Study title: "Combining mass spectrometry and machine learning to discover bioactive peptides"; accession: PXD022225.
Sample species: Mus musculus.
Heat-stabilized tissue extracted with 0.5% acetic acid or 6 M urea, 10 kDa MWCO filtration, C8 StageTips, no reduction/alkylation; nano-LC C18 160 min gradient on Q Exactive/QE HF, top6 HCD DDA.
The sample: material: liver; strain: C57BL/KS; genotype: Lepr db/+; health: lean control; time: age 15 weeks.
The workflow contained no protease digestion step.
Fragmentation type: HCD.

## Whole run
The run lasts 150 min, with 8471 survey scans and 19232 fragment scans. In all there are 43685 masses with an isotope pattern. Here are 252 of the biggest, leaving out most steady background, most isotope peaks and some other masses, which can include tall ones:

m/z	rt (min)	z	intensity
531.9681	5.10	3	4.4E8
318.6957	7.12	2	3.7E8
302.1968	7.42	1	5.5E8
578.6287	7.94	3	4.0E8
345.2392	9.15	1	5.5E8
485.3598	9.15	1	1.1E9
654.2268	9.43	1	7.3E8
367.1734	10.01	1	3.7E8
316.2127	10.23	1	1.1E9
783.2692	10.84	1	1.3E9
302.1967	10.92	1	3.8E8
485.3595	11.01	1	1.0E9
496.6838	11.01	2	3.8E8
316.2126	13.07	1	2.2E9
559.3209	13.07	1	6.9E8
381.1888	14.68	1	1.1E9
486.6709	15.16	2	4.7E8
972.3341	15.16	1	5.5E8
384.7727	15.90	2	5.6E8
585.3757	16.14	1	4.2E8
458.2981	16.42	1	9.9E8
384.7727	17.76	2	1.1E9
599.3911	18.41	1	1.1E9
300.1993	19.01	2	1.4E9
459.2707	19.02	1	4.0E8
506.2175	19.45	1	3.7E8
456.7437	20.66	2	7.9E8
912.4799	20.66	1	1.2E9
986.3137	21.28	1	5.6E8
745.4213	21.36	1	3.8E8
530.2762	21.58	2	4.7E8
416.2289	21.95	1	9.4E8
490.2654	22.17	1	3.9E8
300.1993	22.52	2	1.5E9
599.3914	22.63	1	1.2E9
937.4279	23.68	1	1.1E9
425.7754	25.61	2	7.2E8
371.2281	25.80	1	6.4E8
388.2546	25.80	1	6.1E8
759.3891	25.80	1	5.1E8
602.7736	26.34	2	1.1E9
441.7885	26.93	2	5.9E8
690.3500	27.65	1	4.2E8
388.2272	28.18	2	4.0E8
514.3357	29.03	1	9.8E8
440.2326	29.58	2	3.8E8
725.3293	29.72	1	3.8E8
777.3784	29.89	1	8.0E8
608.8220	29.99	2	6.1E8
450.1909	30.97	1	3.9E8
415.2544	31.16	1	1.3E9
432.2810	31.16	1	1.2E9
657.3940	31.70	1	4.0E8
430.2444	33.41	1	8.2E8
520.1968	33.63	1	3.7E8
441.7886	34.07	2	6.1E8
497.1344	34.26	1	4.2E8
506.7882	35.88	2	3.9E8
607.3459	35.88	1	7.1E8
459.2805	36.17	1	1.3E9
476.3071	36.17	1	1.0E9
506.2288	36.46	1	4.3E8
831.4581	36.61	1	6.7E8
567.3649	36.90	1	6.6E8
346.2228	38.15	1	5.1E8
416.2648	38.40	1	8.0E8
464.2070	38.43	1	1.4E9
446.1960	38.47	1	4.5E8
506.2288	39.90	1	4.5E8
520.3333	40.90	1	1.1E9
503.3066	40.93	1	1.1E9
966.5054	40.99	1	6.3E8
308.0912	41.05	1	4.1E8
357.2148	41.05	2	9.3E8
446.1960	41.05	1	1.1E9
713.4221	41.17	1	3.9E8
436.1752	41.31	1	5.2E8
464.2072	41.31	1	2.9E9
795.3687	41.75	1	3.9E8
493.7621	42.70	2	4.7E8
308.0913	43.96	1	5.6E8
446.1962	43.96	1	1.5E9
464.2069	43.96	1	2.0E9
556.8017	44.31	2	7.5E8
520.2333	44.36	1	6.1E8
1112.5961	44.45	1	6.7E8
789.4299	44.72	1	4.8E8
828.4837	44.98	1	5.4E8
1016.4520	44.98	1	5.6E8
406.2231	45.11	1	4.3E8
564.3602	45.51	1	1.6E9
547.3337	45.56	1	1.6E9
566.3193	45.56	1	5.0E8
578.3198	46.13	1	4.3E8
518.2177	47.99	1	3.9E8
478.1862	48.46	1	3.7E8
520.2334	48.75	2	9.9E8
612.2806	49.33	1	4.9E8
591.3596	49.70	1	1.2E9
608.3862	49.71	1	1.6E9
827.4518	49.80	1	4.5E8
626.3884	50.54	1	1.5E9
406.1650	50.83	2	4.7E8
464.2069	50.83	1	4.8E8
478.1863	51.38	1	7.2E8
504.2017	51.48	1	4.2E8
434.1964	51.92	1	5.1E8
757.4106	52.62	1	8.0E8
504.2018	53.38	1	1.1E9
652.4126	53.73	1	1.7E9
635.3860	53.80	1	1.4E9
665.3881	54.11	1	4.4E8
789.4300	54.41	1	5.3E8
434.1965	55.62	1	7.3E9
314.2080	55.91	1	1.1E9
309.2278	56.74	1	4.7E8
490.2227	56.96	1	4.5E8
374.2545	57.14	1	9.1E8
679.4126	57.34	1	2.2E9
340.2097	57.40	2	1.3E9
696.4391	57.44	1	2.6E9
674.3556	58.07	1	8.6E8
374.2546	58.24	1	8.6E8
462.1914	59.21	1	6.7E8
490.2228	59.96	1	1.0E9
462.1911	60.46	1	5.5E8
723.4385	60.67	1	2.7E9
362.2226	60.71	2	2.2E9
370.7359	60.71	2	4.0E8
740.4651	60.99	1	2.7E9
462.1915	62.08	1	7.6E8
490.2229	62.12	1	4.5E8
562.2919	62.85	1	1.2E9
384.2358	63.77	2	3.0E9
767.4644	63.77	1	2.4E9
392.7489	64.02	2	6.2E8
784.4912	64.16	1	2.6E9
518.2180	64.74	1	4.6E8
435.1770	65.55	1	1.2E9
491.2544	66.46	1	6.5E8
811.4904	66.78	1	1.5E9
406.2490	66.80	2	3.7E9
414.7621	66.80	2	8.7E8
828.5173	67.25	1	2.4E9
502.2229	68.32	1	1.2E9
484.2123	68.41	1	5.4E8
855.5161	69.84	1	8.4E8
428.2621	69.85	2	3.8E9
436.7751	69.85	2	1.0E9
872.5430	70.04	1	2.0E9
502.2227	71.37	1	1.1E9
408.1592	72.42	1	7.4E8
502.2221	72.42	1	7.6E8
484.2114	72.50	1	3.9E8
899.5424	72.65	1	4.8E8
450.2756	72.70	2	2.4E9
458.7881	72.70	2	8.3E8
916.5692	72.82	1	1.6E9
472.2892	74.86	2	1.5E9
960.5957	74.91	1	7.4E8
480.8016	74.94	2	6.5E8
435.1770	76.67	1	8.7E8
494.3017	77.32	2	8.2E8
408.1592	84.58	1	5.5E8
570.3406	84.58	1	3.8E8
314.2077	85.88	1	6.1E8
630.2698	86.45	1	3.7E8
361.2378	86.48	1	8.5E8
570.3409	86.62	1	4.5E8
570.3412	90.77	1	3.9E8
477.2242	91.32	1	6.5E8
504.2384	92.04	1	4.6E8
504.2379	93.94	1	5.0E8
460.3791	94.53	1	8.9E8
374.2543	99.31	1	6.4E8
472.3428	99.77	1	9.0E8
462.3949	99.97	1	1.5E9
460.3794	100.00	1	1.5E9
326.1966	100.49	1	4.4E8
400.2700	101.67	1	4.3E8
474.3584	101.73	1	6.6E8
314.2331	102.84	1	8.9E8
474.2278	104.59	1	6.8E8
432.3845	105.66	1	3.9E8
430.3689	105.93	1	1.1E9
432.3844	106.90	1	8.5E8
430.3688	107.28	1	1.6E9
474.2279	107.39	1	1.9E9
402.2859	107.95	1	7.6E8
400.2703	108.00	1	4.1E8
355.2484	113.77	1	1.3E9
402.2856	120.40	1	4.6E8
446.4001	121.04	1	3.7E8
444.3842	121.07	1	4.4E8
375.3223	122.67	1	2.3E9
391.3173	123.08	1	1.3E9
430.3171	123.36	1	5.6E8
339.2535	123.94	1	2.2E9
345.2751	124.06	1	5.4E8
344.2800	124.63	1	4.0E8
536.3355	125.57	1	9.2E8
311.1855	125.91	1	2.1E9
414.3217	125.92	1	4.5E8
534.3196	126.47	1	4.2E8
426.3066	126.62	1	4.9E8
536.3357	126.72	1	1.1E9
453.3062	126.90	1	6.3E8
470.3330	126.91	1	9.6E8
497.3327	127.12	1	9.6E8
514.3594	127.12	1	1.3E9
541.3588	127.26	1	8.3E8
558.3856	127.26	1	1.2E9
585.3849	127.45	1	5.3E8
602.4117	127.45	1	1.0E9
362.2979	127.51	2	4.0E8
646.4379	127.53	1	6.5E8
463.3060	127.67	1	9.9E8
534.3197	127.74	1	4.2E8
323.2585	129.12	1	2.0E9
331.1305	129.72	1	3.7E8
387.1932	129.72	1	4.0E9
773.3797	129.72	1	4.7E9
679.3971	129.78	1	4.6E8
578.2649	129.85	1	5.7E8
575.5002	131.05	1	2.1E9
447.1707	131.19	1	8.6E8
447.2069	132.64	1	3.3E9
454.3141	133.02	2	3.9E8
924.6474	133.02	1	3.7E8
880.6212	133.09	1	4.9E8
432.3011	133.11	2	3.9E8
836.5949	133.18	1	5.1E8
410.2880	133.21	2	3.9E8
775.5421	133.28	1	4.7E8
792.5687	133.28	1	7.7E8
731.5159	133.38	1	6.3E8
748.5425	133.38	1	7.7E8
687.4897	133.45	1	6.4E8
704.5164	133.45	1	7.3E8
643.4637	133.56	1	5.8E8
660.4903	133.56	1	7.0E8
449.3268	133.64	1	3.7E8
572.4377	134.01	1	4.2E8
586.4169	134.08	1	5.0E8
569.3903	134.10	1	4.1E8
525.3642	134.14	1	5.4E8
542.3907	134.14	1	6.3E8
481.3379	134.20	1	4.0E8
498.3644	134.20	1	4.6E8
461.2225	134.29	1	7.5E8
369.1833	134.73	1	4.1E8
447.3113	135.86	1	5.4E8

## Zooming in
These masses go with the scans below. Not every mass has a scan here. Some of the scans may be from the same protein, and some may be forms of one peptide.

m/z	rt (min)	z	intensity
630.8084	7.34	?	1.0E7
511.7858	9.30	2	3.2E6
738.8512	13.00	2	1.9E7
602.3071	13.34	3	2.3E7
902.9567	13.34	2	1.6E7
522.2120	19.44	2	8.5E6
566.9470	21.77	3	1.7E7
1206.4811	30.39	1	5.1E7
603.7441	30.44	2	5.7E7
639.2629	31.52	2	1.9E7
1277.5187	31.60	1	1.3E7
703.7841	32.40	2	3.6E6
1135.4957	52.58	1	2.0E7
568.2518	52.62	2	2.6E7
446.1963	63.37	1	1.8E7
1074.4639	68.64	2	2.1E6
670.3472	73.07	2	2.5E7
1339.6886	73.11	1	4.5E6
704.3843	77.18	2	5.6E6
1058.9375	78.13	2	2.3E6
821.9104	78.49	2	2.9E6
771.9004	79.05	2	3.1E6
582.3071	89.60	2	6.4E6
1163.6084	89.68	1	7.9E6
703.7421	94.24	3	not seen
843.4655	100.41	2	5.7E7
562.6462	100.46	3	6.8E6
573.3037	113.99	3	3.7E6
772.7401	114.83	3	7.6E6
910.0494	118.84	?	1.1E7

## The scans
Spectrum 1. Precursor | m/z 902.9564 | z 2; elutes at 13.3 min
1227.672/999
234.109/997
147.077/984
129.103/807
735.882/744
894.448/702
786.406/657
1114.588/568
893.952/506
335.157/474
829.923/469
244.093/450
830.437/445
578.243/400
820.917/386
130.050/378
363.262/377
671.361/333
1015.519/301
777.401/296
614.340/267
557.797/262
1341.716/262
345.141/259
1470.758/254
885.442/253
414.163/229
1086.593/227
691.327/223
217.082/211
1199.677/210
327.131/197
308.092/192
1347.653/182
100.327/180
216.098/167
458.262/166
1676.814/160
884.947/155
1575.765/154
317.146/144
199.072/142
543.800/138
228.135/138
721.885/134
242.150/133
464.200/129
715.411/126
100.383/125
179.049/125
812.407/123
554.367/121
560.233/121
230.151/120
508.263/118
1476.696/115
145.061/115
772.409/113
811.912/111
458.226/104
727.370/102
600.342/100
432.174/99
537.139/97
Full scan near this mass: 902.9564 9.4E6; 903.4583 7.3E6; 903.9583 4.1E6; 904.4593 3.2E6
Best match: KTVETRDGQVINETSQ
ID confidence: high, 99%
Source protein: Vimentin (Vim, P20152)
Fragment assignments: y1 = 147.077, y2 = 234.109, y3 = 335.157, y4 = 464.200, y5 = 578.243, y6 = 691.327, y12 = 1347.653, y13 = 1476.696, y14 = 1575.765, y15 = 1676.814, b2 = 230.151, b4 = 458.262, b6 = 715.411, b7 = 830.437, b9 = 1015.519, b9++ = 508.263, b10 = 1114.588, b10++ = 557.797, b11 = 1227.672, b11++ = 614.340, b12 = 1341.716, b12++ = 671.361, b13 = 1470.758, b13++ = 735.882, b14++ = 786.406, b15++ = 829.923, y1-NH3 = 130.050, y2-H2O = 216.098, y2-NH3 = 217.082, y3-H2O = 317.146, y5-H2O = 560.233, b13-NH3++ = 727.370, b14-H2O++ = 777.401, b15-H2O++ = 820.917, a10 = 1086.593, a11 = 1199.677, parent-H2O++ = 893.952, parent-NH3++ = 894.448, internal QV = 228.135, internal NE = 244.093, internal NET-H2O = 327.131, internal NET = 345.141, internal NETS = 432.174, internal INET = 458.226

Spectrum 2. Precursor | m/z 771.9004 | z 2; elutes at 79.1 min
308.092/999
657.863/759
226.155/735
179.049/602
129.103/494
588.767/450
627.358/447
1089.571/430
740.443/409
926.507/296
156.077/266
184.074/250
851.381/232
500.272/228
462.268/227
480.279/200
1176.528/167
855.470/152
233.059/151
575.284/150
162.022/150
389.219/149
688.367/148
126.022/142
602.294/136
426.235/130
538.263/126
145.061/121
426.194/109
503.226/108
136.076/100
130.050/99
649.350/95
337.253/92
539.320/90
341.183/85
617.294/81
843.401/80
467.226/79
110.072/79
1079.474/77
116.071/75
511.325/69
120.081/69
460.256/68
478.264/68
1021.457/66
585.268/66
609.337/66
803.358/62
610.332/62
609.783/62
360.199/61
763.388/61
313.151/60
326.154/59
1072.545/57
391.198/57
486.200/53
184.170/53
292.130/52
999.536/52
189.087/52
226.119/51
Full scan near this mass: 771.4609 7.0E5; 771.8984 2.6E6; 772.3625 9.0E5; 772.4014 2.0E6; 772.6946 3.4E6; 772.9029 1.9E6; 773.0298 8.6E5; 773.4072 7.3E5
Best match: (ac)-ADPKYADLPGIARN
ID confidence: high, 99%
Source protein: Dynactin subunit 2 (Dctn2, Q99KJ8)
Fragment assignments: y3 = 360.199, y6 = 627.358, y7 = 740.443, y8 = 855.470, y9 = 926.507, y10 = 1089.571, y11++ = 609.337, y12++ = 657.863, b5 = 617.294, b7 = 803.358, y6-NH3 = 610.332, y10-NH3 = 1072.545, y12-NH3++ = 649.350, parent-NH3++ = 763.388, internal DPK = 341.183, internal PKY = 389.219, internal PKYA = 460.256, internal PKYAD = 575.284, internal PKYADL = 688.367, imm Y = 136.076

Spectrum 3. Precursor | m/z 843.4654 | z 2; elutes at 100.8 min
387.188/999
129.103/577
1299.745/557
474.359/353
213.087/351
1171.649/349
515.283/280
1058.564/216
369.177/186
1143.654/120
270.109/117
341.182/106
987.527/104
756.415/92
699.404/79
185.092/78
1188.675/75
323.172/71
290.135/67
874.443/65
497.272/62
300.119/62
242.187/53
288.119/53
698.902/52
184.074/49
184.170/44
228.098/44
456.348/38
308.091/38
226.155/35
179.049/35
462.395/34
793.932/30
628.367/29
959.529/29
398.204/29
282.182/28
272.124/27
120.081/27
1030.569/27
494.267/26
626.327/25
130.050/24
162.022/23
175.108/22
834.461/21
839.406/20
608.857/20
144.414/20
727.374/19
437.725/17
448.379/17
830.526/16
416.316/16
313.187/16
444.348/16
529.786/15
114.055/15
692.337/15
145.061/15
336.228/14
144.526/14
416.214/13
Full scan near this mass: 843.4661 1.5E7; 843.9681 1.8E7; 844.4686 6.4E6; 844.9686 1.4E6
Best match: (ac)-ANLERTFIAIKPDGV
ID confidence: high, 99%
Source protein: Nucleoside diphosphate kinase (Nme1nme2, E9PZF0)
Fragment assignments: y2 = 175.108, y3 = 290.135, y4 = 387.188, y5 = 515.283, y6 = 628.367, y7 = 699.404, y11++ = 608.857, b1 = 114.055, b2 = 228.098, b3 = 341.182, b5 = 626.327, b6 = 727.374, b7 = 874.443, b7++ = 437.725, b8 = 987.527, b8++ = 494.267, b9 = 1058.564, b9++ = 529.786, b10 = 1171.649, b11 = 1299.745, b12++ = 698.902, b13++ = 756.415, y3-H2O = 272.124, y4-H2O = 369.177, y5-H2O = 497.272, b3-H2O = 323.172, a3 = 313.187, a8 = 959.529, a9 = 1030.569, a10 = 1143.654, parent-H2O++ = 834.461, internal PD-CO = 185.092, internal PD = 213.087, internal KP = 226.155, internal IK = 242.187, internal PDG = 270.109, internal KPDG = 398.204, imm F = 120.081

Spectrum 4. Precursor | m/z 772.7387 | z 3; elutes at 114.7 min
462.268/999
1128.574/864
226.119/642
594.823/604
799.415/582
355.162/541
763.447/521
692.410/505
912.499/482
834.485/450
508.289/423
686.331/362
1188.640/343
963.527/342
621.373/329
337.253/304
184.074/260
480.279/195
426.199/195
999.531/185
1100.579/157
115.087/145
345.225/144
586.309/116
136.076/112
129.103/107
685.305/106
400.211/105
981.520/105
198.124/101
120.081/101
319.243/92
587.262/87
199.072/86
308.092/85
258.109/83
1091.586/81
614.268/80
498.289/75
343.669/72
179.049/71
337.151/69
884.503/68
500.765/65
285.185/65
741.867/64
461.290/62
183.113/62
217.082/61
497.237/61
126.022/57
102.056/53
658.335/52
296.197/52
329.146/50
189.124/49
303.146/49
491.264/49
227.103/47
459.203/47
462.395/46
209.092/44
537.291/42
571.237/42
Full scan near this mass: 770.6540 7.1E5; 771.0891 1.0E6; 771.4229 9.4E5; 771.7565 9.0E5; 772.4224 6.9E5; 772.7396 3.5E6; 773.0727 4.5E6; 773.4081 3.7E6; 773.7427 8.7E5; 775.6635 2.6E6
Best match: (ac)-MERQVLLSEPQEAAALYRGL
ID confidence: high, 99%
Source protein: Acylamino-acid-releasing enzyme (Apeh, Q8R146)
Fragment assignments: y2 = 189.124, y3 = 345.225, y4 = 508.289, y5 = 621.373, y6 = 692.410, y7 = 763.447, y8 = 834.485, y9 = 963.527, y10 = 1091.586, y11 = 1188.640, y11++ = 594.823, b3 = 459.203, b4 = 587.262, b5 = 686.331, b5++ = 343.669, b6 = 799.415, b6++ = 400.211, b7 = 912.499, b8 = 999.531, b9 = 1128.574, b12++ = 741.867, y4-NH3 = 491.264, y10-H2O++ = 537.291, y11-NH3++ = 586.309, b8-H2O = 981.520, a5 = 658.335, a7 = 884.503, a9 = 1100.579, internal PQ-CO = 198.124, internal SE-H2O = 199.072, internal EP-H2O = 209.092, internal SE = 217.082, internal PQ = 226.119, internal EP = 227.103, internal QE = 258.109, internal QEA = 329.146, internal EPQ-H2O = 337.151, internal EPQ = 355.162, internal PQEA = 426.199, internal PQEAA = 497.237, imm E = 102.056, imm Y = 136.076

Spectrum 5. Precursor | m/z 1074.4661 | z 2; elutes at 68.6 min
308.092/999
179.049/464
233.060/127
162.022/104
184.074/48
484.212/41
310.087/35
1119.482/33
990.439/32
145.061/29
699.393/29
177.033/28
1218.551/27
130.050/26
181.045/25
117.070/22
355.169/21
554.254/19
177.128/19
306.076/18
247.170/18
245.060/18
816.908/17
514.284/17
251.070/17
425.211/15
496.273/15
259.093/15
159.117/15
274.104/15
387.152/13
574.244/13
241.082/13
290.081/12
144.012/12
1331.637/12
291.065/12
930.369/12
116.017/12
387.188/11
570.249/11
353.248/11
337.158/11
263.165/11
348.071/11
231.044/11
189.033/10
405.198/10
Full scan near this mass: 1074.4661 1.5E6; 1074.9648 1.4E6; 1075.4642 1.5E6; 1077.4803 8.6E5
Best match: GDEEEEQLVEGGENEVEEK
ID confidence: fairly high, 90%
Source protein: Vezatin (Vezt, Q3ZK22)
Fragment assignments: y3 = 405.198, y9 = 990.439, y10 = 1119.482, y11 = 1218.551, y12 = 1331.637, b8 = 930.369, y3-H2O = 387.188, a2 = 145.061, a3 = 274.104

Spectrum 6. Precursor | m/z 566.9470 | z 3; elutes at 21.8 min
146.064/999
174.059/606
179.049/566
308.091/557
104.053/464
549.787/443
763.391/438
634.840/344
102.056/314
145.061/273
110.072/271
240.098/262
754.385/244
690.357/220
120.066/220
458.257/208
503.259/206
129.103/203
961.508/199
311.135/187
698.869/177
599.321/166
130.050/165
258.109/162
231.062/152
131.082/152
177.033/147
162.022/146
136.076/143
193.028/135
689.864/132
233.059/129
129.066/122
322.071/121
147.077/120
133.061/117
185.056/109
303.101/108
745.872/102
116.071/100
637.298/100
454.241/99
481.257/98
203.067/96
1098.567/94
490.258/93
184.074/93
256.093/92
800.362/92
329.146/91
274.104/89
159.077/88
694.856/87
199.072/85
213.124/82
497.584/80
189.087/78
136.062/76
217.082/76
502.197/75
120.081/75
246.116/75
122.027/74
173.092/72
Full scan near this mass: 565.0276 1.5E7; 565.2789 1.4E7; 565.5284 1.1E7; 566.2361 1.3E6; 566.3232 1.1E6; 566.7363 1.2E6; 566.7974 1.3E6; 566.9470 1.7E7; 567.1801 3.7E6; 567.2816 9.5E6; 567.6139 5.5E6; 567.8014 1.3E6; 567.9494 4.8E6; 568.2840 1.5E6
Best match: (ac)-MEQAVHGESKRGQVT
ID confidence: high, 99%
Source protein: Sterol-4-alpha-carboxylate 3-dehydrogenase, decarboxylating (Nsdhl, Q9R1J0)
Fragment assignments: y1 = 120.066, y9 = 961.508, y9++ = 481.257, y10 = 1098.567, y10++ = 549.787, y11++ = 599.321, y12++ = 634.840, y13++ = 698.869, y14++ = 763.391, b1 = 174.059, b2 = 303.101, b4 = 502.197, y1-H2O = 102.056, y13-H2O++ = 689.864, y13-NH3++ = 690.357, y14-H2O++ = 754.385, a1 = 146.064, internal ES-CO = 189.087, internal ES-H2O = 199.072, internal ES = 217.082, internal EQ-H2O = 240.098, internal GES-H2O = 256.093, internal EQ = 258.109, internal GES = 274.104, internal EQA-H2O = 311.135, internal EQA = 329.146, imm M = 104.053, imm H = 110.072

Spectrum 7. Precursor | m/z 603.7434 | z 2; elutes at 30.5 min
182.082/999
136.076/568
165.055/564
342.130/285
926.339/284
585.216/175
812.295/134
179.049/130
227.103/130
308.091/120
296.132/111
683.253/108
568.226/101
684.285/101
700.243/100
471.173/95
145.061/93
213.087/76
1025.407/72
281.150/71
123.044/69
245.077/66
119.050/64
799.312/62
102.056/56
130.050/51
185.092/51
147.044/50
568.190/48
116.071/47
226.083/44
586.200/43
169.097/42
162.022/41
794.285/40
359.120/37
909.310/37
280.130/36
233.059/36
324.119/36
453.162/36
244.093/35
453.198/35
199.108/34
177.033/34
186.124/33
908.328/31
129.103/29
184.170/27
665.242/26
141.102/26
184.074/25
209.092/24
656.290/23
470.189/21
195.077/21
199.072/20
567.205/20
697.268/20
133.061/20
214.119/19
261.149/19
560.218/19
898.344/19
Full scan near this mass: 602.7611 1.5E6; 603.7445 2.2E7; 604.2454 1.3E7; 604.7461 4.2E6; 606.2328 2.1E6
Best match: DPEPEDENVY
ID confidence: high, 98%
Source protein: NADH dehydrogenase [ubiquinone] 1 beta subcomplex subunit 11, mitochondrial (Ndufb11, O09111)
Fragment assignments: y1 = 182.082, y2 = 281.150, b2 = 213.087, b3 = 342.130, b5 = 568.226, b6 = 683.253, b7 = 812.295, b8 = 926.339, b9 = 1025.407, b2-H2O = 195.077, b3-H2O = 324.119, b6-H2O = 665.242, b7-H2O = 794.285, b8-H2O = 908.328, b8-NH3 = 909.310, a2 = 185.092, a8 = 898.344, internal NV-CO = 186.124, internal PE-CO = 199.108, internal PE-H2O = 209.092, internal NV = 214.119, internal EN-H2O = 226.083, internal PE = 227.103, internal EN = 244.093, internal ED = 245.077, internal DEN = 359.120, internal PEPE = 453.198, internal EPED = 471.173, internal PEDEN = 585.216, internal PEDENV = 684.285, internal PEPEDE = 697.268, imm E = 102.056, imm Y = 136.076

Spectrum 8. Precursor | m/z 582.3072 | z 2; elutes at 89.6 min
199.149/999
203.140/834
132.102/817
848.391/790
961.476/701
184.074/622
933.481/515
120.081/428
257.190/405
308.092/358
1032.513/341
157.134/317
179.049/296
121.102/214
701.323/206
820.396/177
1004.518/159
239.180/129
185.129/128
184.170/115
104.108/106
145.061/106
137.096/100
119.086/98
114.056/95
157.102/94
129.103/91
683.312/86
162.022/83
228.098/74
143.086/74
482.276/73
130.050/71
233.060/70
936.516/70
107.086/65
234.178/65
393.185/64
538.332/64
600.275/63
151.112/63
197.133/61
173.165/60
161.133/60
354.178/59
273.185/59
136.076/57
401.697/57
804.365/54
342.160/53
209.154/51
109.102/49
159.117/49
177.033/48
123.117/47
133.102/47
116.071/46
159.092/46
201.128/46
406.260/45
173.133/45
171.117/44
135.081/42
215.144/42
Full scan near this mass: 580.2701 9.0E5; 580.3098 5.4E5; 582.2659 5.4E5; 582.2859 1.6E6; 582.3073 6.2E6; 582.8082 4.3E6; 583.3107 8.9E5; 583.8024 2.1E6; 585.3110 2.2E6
Best match: (ac)-ANSERTFIAI
ID confidence: high, 99%
Source protein: Nucleoside diphosphate kinase (Nme1nme2, E9PZF0)
Fragment assignments: y1 = 132.102, y2 = 203.140, y8 = 936.516, b1 = 114.056, b2 = 228.098, b5 = 600.275, b6 = 701.323, b7 = 848.391, b8 = 961.476, b9 = 1032.513, y2-H2O = 185.129, b6-H2O = 683.312, b6-H2O++ = 342.160, a7 = 820.396, a8 = 933.481, a9 = 1004.518, imm F = 120.081

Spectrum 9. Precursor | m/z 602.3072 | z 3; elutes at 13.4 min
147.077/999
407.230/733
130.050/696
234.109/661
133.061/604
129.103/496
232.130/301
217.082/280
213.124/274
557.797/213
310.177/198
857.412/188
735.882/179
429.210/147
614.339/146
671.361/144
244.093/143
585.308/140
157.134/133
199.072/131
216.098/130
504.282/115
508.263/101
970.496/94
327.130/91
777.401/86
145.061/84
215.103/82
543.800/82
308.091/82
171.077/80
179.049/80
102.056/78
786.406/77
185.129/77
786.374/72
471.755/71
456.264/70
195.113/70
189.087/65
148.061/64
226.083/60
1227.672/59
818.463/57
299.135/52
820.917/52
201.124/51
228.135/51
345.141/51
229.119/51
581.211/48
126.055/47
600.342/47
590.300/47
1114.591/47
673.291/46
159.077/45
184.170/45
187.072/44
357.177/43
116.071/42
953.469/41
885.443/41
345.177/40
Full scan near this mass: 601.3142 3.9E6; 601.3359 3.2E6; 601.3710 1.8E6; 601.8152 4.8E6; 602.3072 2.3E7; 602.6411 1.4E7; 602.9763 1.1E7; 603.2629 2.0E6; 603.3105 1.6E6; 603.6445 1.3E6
The same neutral mass as scan 1, at another charge and at about the same time. The peaks in common include scan 1's b10++, b11, b11++, b12++, b13++, b14++, y1 and y2.
Best match: KTVETRDGQVINETSQ
ID confidence: fairly high, 90%
Source protein: Vimentin (Vim, P20152)
Fragment assignments: y1 = 147.077, y2 = 234.109, b9++ = 508.263, b10 = 1114.591, b10++ = 557.797, b11 = 1227.672, b11++ = 614.339, b12++ = 671.361, b13++ = 735.882, b14++ = 786.406, y1-NH3 = 130.050, y2-H2O = 216.098, y2-NH3 = 217.082, b2-NH3 = 213.124, b14-H2O++ = 777.401, b15-H2O++ = 820.917, internal TS-H2O = 171.077, internal TS = 189.087, internal TV = 201.124, internal NE-H2O = 226.083, internal QV = 228.135, internal VE = 229.119, internal NE = 244.093, internal NET-H2O = 327.130, internal NET = 345.141, internal INE = 357.177, imm E = 102.056

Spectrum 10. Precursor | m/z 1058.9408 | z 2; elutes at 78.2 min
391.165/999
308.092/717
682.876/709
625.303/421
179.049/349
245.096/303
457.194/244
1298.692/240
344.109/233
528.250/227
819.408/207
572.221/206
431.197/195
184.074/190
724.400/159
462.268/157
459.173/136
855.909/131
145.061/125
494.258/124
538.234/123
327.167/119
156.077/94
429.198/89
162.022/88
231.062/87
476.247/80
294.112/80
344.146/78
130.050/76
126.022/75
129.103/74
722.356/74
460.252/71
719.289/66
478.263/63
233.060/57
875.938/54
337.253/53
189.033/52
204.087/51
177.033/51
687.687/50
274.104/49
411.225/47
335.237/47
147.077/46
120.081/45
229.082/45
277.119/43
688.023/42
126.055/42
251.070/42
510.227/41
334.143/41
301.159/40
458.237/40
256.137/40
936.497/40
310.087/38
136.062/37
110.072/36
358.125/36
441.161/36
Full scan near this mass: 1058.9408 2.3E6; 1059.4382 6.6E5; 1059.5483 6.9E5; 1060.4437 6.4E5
Best match: (ac)-ADDLDFETGDAGASATFPM(ox)Q
ID confidence: fairly high, 90%
Source protein: Eukaryotic translation initiation factor 5A-1 (Eif5a, P63242)
Fragment assignments: y1 = 147.077, y2 = 294.112, y3 = 391.165, y4 = 538.234, b2 = 229.082, b3 = 344.109, b4 = 457.194, b5 = 572.221, b6 = 719.289, y1-NH3 = 130.050, y3-CH4SO = 327.167, a4 = 429.198, internal TGD = 274.104, internal DDL = 344.146, internal DDLD = 459.173, imm F = 120.081

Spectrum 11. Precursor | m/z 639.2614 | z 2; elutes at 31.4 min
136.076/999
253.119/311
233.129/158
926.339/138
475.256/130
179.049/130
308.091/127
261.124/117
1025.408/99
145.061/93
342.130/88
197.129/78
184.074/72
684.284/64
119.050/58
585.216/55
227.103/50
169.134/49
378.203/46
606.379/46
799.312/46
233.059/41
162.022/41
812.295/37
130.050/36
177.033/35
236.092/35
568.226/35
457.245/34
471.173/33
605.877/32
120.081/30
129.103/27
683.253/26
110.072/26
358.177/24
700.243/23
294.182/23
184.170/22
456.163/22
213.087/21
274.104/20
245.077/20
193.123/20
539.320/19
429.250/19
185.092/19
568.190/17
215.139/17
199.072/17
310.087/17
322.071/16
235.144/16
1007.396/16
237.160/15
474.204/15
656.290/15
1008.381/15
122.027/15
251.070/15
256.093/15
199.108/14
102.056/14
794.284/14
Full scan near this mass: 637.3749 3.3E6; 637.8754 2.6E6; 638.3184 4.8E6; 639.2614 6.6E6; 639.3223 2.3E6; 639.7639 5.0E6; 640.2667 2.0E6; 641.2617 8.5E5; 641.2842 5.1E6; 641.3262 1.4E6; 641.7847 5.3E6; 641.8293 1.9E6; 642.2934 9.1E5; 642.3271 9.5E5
Relative to scan 7, this peptide measures about 71.04 Da heavier. Shared peaks include scan 7's b2, b3, b5, b6, b7, b8 and b9. Shifted by that mass: scan 7's y1 to 253.119 (y2 here).
Best match: DPEPEDENVYA
ID confidence: fairly high, 95%
Source protein: NADH dehydrogenase [ubiquinone] 1 beta subcomplex subunit 11, mitochondrial (Ndufb11, O09111)
Fragment assignments: y2 = 253.119, b2 = 213.087, b3 = 342.130, b5 = 568.226, b6 = 683.253, b7 = 812.295, b8 = 926.339, b9 = 1025.408, b7-H2O = 794.284, b9-H2O = 1007.396, b9-NH3 = 1008.381, a2 = 185.092, internal PE-CO = 199.108, internal PE = 227.103, internal ED = 245.077, internal EPED = 471.173, internal PEDEN = 585.216, internal PEDENV = 684.284, imm E = 102.056, imm Y = 136.076

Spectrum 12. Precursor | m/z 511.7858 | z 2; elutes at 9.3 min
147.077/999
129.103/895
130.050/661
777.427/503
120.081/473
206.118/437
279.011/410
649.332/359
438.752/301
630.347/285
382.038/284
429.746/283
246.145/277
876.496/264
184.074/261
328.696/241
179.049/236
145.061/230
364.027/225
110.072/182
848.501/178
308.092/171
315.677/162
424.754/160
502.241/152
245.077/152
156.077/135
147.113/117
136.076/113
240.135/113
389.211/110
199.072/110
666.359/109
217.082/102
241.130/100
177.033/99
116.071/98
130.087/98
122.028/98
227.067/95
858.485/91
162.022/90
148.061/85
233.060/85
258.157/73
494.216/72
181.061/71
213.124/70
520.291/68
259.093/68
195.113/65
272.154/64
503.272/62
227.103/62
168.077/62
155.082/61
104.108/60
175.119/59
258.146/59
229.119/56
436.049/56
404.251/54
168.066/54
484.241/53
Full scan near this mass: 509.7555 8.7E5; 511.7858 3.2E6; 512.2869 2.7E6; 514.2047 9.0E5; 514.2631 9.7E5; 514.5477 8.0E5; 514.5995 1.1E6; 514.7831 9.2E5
Best match: TRVYEKVQ
ID confidence: fairly high, 90%
Source protein: Fatty acid-binding protein 5 (Fabp5, Q05816)
Fragment assignments: y1 = 147.077, y2 = 246.145, b2 = 258.157, b4 = 520.291, b5 = 649.332, b6 = 777.427, b7 = 876.496, b7++ = 438.752, y1-NH3 = 130.050, y2-NH3 = 229.119, b2-NH3 = 241.130, b7-H2O = 858.485, b7-H2O++ = 429.746, a7 = 848.501, parent-NH3++ = 503.272, imm Y = 136.076

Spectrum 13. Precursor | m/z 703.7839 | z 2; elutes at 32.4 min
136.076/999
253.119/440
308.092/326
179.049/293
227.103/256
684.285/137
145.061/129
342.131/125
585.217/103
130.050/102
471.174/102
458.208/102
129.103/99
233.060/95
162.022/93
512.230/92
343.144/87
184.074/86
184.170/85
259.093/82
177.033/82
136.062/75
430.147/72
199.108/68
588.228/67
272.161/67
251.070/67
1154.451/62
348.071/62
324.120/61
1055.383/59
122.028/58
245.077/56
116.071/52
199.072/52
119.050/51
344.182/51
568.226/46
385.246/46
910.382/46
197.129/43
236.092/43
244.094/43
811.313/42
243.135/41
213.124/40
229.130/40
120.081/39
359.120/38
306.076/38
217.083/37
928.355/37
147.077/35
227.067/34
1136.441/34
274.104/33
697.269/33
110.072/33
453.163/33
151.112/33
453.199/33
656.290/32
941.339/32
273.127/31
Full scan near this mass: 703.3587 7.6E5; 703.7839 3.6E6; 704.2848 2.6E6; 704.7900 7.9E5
Relative to scan 11, this peptide measures about 129.05 Da heavier. Recurring here: that scan's y2. Moved by the same mass: scan 11's b2 to 342.131 (b3 here), b3 to 471.174 (b4 here), b5 to 697.269 (b6 here), b7 to 941.339 (b8 here), b8 to 1055.383 (b9 here).
Best match: EDPEPEDENVYA
ID confidence: high, 99%
Source protein: NADH dehydrogenase [ubiquinone] 1 beta subcomplex subunit 11, mitochondrial (Ndufb11, O09111)
Fragment assignments: y2 = 253.119, b2 = 245.077, b3 = 342.131, b4 = 471.174, b5 = 568.226, b6 = 697.269, b8 = 941.339, b9 = 1055.383, b10 = 1154.451, b2-H2O = 227.067, b3-H2O = 324.120, b4-H2O = 453.163, b10-H2O = 1136.441, a2 = 217.083, internal DEN = 359.120, internal PEPE = 453.199, internal PEDEN = 585.217, internal PEDENV = 684.285, imm Y = 136.076

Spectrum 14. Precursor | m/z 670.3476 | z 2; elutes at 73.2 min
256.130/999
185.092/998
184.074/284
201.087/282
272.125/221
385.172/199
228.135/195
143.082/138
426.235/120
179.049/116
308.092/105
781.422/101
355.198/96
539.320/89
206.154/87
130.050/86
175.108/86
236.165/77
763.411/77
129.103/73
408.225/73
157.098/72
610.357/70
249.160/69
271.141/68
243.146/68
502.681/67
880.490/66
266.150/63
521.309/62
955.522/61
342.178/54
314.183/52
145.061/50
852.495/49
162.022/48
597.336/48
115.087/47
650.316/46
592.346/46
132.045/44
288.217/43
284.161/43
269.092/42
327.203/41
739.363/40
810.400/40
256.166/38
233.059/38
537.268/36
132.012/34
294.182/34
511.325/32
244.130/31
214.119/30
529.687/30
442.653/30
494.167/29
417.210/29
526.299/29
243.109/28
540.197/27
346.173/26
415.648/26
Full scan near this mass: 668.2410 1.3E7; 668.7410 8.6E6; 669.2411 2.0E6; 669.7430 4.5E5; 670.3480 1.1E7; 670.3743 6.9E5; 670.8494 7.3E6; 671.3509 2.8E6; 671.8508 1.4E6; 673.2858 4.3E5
Best match: (ac)-AAAEPSVAALAGGGVG
ID confidence: high, 99%
Source protein: Isochorismatase domain-containing protein 1 (Isoc1, Q91V64)
Fragment assignments: y2 = 175.108, y5 = 346.173, y6 = 417.210, y12 = 955.522, b2 = 185.092, b3 = 256.130, b4 = 385.172, b8 = 739.363, b9 = 810.400, y3-H2O = 214.119, y4-H2O = 271.141, b7-H2O = 650.316, a2 = 157.098, a3 = 228.135, internal AA-CO = 115.087, internal AA = 143.082, internal AE = 201.087, internal AGGG = 243.109, internal AAL = 256.166, internal PSV-H2O = 266.150, internal AAE = 272.125, internal PSV = 284.161, internal AALA = 327.203, internal PSVA = 355.198, internal PSVAA = 426.235, internal PSVAAL = 539.320

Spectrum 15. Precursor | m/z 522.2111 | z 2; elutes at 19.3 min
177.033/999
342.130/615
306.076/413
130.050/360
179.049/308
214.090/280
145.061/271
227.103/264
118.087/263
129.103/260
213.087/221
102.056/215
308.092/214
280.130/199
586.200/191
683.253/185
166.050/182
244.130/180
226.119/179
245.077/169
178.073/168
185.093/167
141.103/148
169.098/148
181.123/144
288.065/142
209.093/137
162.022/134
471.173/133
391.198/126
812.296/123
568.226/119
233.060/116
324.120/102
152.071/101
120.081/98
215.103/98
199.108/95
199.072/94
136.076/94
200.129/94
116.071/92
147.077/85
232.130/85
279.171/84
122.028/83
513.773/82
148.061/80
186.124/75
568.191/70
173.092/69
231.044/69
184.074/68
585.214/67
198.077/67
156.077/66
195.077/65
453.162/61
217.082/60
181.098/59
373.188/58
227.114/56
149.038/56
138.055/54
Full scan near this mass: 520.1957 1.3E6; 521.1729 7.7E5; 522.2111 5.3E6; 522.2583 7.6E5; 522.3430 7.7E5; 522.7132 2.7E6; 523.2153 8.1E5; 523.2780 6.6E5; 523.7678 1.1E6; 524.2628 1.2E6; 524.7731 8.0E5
Relative to scan 7, this peptide measures about 163.06 Da lighter. Shared peaks include scan 7's b2, b3, b5, b6 and b7. Shifted by that mass: that scan's y2 to 118.087 (y1 here).
Best match: DPEPEDENV
ID confidence: fairly high, 95%
Source protein: NADH dehydrogenase [ubiquinone] 1 beta subcomplex subunit 11, mitochondrial (Ndufb11, O09111)
Fragment assignments: y1 = 118.087, y2 = 232.130, b2 = 213.087, b3 = 342.130, b5 = 568.226, b6 = 683.253, b7 = 812.296, y2-NH3 = 215.103, b2-H2O = 195.077, b3-H2O = 324.120, a2 = 185.093, internal EPED = 471.173, internal PEDEN = 585.214, imm E = 102.056

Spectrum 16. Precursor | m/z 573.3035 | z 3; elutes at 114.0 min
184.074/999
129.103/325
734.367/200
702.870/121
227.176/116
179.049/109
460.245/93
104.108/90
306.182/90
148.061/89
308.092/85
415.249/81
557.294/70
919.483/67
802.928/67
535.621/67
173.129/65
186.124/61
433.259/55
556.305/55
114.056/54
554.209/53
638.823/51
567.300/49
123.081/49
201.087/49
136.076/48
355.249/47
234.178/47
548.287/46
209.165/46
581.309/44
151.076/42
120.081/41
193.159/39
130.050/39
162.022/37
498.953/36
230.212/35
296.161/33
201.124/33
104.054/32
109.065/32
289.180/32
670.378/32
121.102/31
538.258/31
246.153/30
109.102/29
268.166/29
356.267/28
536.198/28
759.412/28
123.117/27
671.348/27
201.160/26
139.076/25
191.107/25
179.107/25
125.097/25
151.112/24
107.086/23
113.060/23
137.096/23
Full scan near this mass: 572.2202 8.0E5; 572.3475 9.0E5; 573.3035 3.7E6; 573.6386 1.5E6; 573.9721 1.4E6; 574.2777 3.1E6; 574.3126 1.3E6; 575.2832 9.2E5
Best match: (ac)-ASLKDLEGKWRLME
ID confidence: high, 99%
Source protein: Fatty acid-binding protein 5 (Fabp5, Q05816)
Fragment assignments: y1 = 148.061, y4 = 548.287, y5 = 734.367, y7 = 919.483, y7++ = 460.245, y9++ = 581.309, y10++ = 638.823, y11++ = 702.870, y12++ = 759.412, y13++ = 802.928, y13+++ = 535.621, b1 = 114.056, b2 = 201.087, b5 = 557.294, b6 = 670.378, y1-H2O = 130.050, b3-H2O = 296.161, parent-H2O+++ = 567.300, imm M = 104.054

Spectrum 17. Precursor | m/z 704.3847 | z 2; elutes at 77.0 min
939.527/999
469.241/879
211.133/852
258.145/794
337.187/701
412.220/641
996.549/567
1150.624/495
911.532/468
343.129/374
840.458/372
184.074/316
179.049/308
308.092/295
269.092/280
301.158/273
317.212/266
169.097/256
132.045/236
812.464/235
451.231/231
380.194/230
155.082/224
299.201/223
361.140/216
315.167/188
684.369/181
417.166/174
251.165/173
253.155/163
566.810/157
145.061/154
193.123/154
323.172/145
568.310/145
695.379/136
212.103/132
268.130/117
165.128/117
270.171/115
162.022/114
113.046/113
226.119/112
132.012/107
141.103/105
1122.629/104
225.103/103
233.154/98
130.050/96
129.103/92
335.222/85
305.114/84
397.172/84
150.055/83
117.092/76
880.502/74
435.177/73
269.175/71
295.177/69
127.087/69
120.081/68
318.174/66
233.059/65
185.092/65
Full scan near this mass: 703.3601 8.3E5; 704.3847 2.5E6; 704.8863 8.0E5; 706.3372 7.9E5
Best match: (ac)-AATELRGVVGPGPAA
ID confidence: high, 99%
Source protein: Oxysterol-binding protein 1 (Osbp, Q3B7Z2)
Fragment assignments: y3 = 258.145, y4 = 315.167, y5 = 412.220, y6 = 469.241, y7 = 568.310, y10 = 880.502, y12 = 1122.629, b2 = 185.092, b6 = 684.369, b8 = 840.458, b9 = 939.527, b10 = 996.549, b12 = 1150.624, b3-H2O = 268.130, b4-H2O = 397.172, b12-H2O++ = 566.810, a8 = 812.464, a9 = 911.532, parent-H2O++ = 695.379, internal GPG = 212.103, internal GPA = 226.119, internal PGPA = 323.172

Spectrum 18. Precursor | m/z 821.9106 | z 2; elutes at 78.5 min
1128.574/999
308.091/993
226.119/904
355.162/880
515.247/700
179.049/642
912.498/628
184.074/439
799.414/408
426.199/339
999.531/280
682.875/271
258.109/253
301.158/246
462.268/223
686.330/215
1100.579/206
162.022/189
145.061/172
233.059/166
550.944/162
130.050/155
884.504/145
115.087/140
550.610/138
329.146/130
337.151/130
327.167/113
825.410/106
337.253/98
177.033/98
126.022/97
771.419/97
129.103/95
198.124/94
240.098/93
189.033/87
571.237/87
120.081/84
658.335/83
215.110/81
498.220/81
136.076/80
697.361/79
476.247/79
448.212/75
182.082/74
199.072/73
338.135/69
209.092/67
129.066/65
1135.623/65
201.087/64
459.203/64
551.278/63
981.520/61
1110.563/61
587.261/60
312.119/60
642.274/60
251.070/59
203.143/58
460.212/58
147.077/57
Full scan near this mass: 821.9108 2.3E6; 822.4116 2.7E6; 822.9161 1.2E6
Compared with scan 4, this peptide measures about 673.39 Da lighter. Shared peaks include scan 4's b3, b4, b5, b6, b7, b8 and b9. Shifted by that mass: that scan's y11 to 515.247 (y5 here).
Best match: (ac)-MERQVLLSEPQEAA
ID confidence: high, 99%
Source protein: Acylamino-acid-releasing enzyme (Apeh, Q8R146)
Fragment assignments: y5 = 515.247, b3 = 459.203, b4 = 587.261, b5 = 686.330, b6 = 799.414, b7 = 912.498, b8 = 999.531, b9 = 1128.574, y5-NH3 = 498.220, b8-H2O = 981.520, b9-H2O = 1110.563, a5 = 658.335, a6 = 771.419, a7 = 884.504, a9 = 1100.579, internal QEA = 329.146, internal EPQ-H2O = 337.151, internal EPQ = 355.162, internal PQEA = 426.199

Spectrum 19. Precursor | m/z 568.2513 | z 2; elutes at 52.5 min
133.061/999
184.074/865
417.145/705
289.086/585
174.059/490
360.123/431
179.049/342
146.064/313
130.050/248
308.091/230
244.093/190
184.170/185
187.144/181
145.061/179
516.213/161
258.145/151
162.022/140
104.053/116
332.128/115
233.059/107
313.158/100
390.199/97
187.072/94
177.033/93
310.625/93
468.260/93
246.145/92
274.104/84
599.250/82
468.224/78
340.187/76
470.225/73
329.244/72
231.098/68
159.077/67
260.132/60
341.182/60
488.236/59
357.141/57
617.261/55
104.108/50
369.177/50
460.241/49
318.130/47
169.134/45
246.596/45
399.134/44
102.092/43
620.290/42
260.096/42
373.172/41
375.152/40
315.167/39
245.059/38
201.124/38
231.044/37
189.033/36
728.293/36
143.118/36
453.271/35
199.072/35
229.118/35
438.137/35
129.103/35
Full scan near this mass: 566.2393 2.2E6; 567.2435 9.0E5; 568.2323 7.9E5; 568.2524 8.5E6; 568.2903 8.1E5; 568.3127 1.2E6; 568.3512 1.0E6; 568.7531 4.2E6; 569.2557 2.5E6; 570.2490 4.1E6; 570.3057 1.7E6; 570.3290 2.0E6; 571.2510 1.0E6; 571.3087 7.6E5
Best match: (ac)-MDAGVTESGLN
ID confidence: high, 99%
Source protein: Poly(rC)-binding protein 1 (Pcbp1, P60335)
Fragment assignments: y1 = 133.061, y2 = 246.145, y4 = 390.199, y6 = 620.290, b1 = 174.059, b2 = 289.086, b3 = 360.123, b4 = 417.145, b5 = 516.213, b6 = 617.261, y2-NH3 = 229.118, y4-NH3 = 373.172, b4-H2O = 399.134, b6-H2O = 599.250, b7-H2O = 728.293, a1 = 146.064, a3 = 332.128, internal SG = 145.061, internal DA-CO = 159.077, internal DA = 187.072, internal VT = 201.124, internal TE = 231.098, internal DAG = 244.093, internal GVT = 258.145, internal ESG = 274.104, internal TES = 318.130, internal TESG = 375.152, imm M = 104.053

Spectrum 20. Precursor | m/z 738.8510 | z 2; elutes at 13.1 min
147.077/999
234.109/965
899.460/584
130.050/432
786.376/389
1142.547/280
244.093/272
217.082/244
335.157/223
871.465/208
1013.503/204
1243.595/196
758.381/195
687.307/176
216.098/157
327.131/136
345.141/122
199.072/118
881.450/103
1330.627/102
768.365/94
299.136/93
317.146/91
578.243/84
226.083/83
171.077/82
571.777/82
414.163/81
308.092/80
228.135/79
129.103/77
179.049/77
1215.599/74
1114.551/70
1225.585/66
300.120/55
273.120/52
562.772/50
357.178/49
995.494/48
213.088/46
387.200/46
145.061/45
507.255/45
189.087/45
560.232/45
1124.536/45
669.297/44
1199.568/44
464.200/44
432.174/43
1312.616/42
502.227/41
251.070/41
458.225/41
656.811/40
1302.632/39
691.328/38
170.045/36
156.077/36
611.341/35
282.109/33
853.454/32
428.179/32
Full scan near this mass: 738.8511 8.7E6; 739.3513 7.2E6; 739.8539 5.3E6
Relative to scan 1, this peptide measures about 328.21 Da lighter. Recurring here: that scan's y1, y2, y3, y4, y5 and y6. Moved by the same mass: scan 1's b6 to 387.200 (b3 here), b7 to 502.227 (b4 here), b9 to 687.307 (b6 here), b10 to 786.376 (b7 here), b11 to 899.460 (b8 here).
Best match: ETRDGQVINETSQ
ID confidence: high, 99%
Source protein: Vimentin (Vim, P20152)
Fragment assignments: y1 = 147.077, y2 = 234.109, y3 = 335.157, y4 = 464.200, y5 = 578.243, y6 = 691.328, b3 = 387.200, b4 = 502.227, b6 = 687.307, b7 = 786.376, b8 = 899.460, b9 = 1013.503, b9++ = 507.255, b10 = 1142.547, b10++ = 571.777, b11 = 1243.595, b12 = 1330.627, y1-NH3 = 130.050, y2-H2O = 216.098, y2-NH3 = 217.082, y3-H2O = 317.146, y5-H2O = 560.232, b2-H2O = 213.088, b6-H2O = 669.297, b7-H2O = 768.365, b8-H2O = 881.450, b9-H2O = 995.494, b10-H2O = 1124.536, b10-H2O++ = 562.772, b11-H2O = 1225.585, b12-H2O = 1312.616, b12-H2O++ = 656.811, a7 = 758.381, a8 = 871.465, a10 = 1114.551, a11 = 1215.599, a12 = 1302.632, internal TS-H2O = 171.077, internal TS = 189.087, internal NE-H2O = 226.083, internal QV = 228.135, internal NE = 244.093, internal NET-H2O = 327.131, internal NET = 345.141, internal INE = 357.178, internal NETS = 432.174, internal INET = 458.225

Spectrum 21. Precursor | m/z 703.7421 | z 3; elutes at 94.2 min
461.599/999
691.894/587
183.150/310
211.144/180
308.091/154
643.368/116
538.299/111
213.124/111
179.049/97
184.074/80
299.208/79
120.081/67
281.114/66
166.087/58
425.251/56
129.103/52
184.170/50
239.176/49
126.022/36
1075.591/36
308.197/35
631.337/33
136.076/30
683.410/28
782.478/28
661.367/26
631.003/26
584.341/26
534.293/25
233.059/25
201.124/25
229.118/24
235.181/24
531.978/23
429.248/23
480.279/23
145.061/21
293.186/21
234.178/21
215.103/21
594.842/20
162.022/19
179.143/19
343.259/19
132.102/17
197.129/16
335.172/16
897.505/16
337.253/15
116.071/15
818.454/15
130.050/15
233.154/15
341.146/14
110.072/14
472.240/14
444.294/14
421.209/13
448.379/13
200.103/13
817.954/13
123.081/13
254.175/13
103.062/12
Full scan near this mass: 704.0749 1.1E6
Best match: unidentified

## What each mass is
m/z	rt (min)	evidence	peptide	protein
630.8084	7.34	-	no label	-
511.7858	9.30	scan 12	TRVYEKVQ	Fabp5
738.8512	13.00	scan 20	ETRDGQVINETSQ	Vim
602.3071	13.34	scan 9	KTVETRDGQVINETSQ	Vim
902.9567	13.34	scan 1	KTVETRDGQVINETSQ	Vim
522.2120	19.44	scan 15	DPEPEDENV	Ndufb11
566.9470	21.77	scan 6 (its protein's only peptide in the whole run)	(ac)-MEQAVHGESKRGQVT	Nsdhl (rests on one peptide)
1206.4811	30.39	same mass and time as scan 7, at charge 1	DPEPEDENVY	Ndufb11
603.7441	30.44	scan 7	DPEPEDENVY	Ndufb11
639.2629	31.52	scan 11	DPEPEDENVYA	Ndufb11
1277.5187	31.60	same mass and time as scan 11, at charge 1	DPEPEDENVYA	Ndufb11
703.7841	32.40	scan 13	EDPEPEDENVYA	Ndufb11
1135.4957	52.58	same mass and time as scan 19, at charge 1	(ac)-MDAGVTESGLN	Pcbp1
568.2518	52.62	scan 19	(ac)-MDAGVTESGLN	Pcbp1
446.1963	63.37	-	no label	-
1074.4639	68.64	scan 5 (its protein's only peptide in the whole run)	GDEEEEQLVEGGENEVEEK	Vezt (rests on one peptide)
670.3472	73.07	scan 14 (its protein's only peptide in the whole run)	(ac)-AAAEPSVAALAGGGVG	Isoc1 (rests on one peptide)
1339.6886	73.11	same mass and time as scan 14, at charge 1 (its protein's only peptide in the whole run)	(ac)-AAAEPSVAALAGGGVG	Isoc1 (rests on one peptide)
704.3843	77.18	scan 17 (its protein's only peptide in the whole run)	(ac)-AATELRGVVGPGPAA	Osbp (rests on one peptide)
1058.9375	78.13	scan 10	(ac)-ADDLDFETGDAGASATFPM(ox)Q	Eif5a
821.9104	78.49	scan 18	(ac)-MERQVLLSEPQEAA	Apeh
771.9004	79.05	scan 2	(ac)-ADPKYADLPGIARN	Dctn2
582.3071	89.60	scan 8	(ac)-ANSERTFIAI	Nme1nme2
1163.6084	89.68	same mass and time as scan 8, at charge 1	(ac)-ANSERTFIAI	Nme1nme2
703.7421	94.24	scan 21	no label	-
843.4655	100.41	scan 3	(ac)-ANLERTFIAIKPDGV	Nme1nme2
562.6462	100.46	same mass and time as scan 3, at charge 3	(ac)-ANLERTFIAIKPDGV	Nme1nme2
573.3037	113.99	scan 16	(ac)-ASLKDLEGKWRLME	Fabp5
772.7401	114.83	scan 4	(ac)-MERQVLLSEPQEAAALYRGL	Apeh
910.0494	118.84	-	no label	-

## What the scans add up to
- Scans 1, 9 and 20: 2 peptides of Vimentin (Vim, P20152). These scans cover residues 445-460 of its 466 residues.
- Scans 3 and 8: 2 peptides of Nucleoside diphosphate kinase (Nme1nme2, E9PZF0). These scans cover residues 2-11 and 117-131 of its 267 residues.
- Scans 4 and 18: 2 peptides of Acylamino-acid-releasing enzyme (Apeh, Q8R146). These scans cover residues 1-20 of its 732 residues.
- Scans 7, 11, 13 and 15: 4 peptides of NADH dehydrogenase [ubiquinone] 1 beta subcomplex subunit 11, mitochondrial (Ndufb11, O09111). These scans cover residues 55-66 of its 151 residues.
- Scans 12 and 16: 2 peptides of Fatty acid-binding protein 5 (Fabp5, Q05816). These scans cover residues 2-15 and 128-135 of its 135 residues.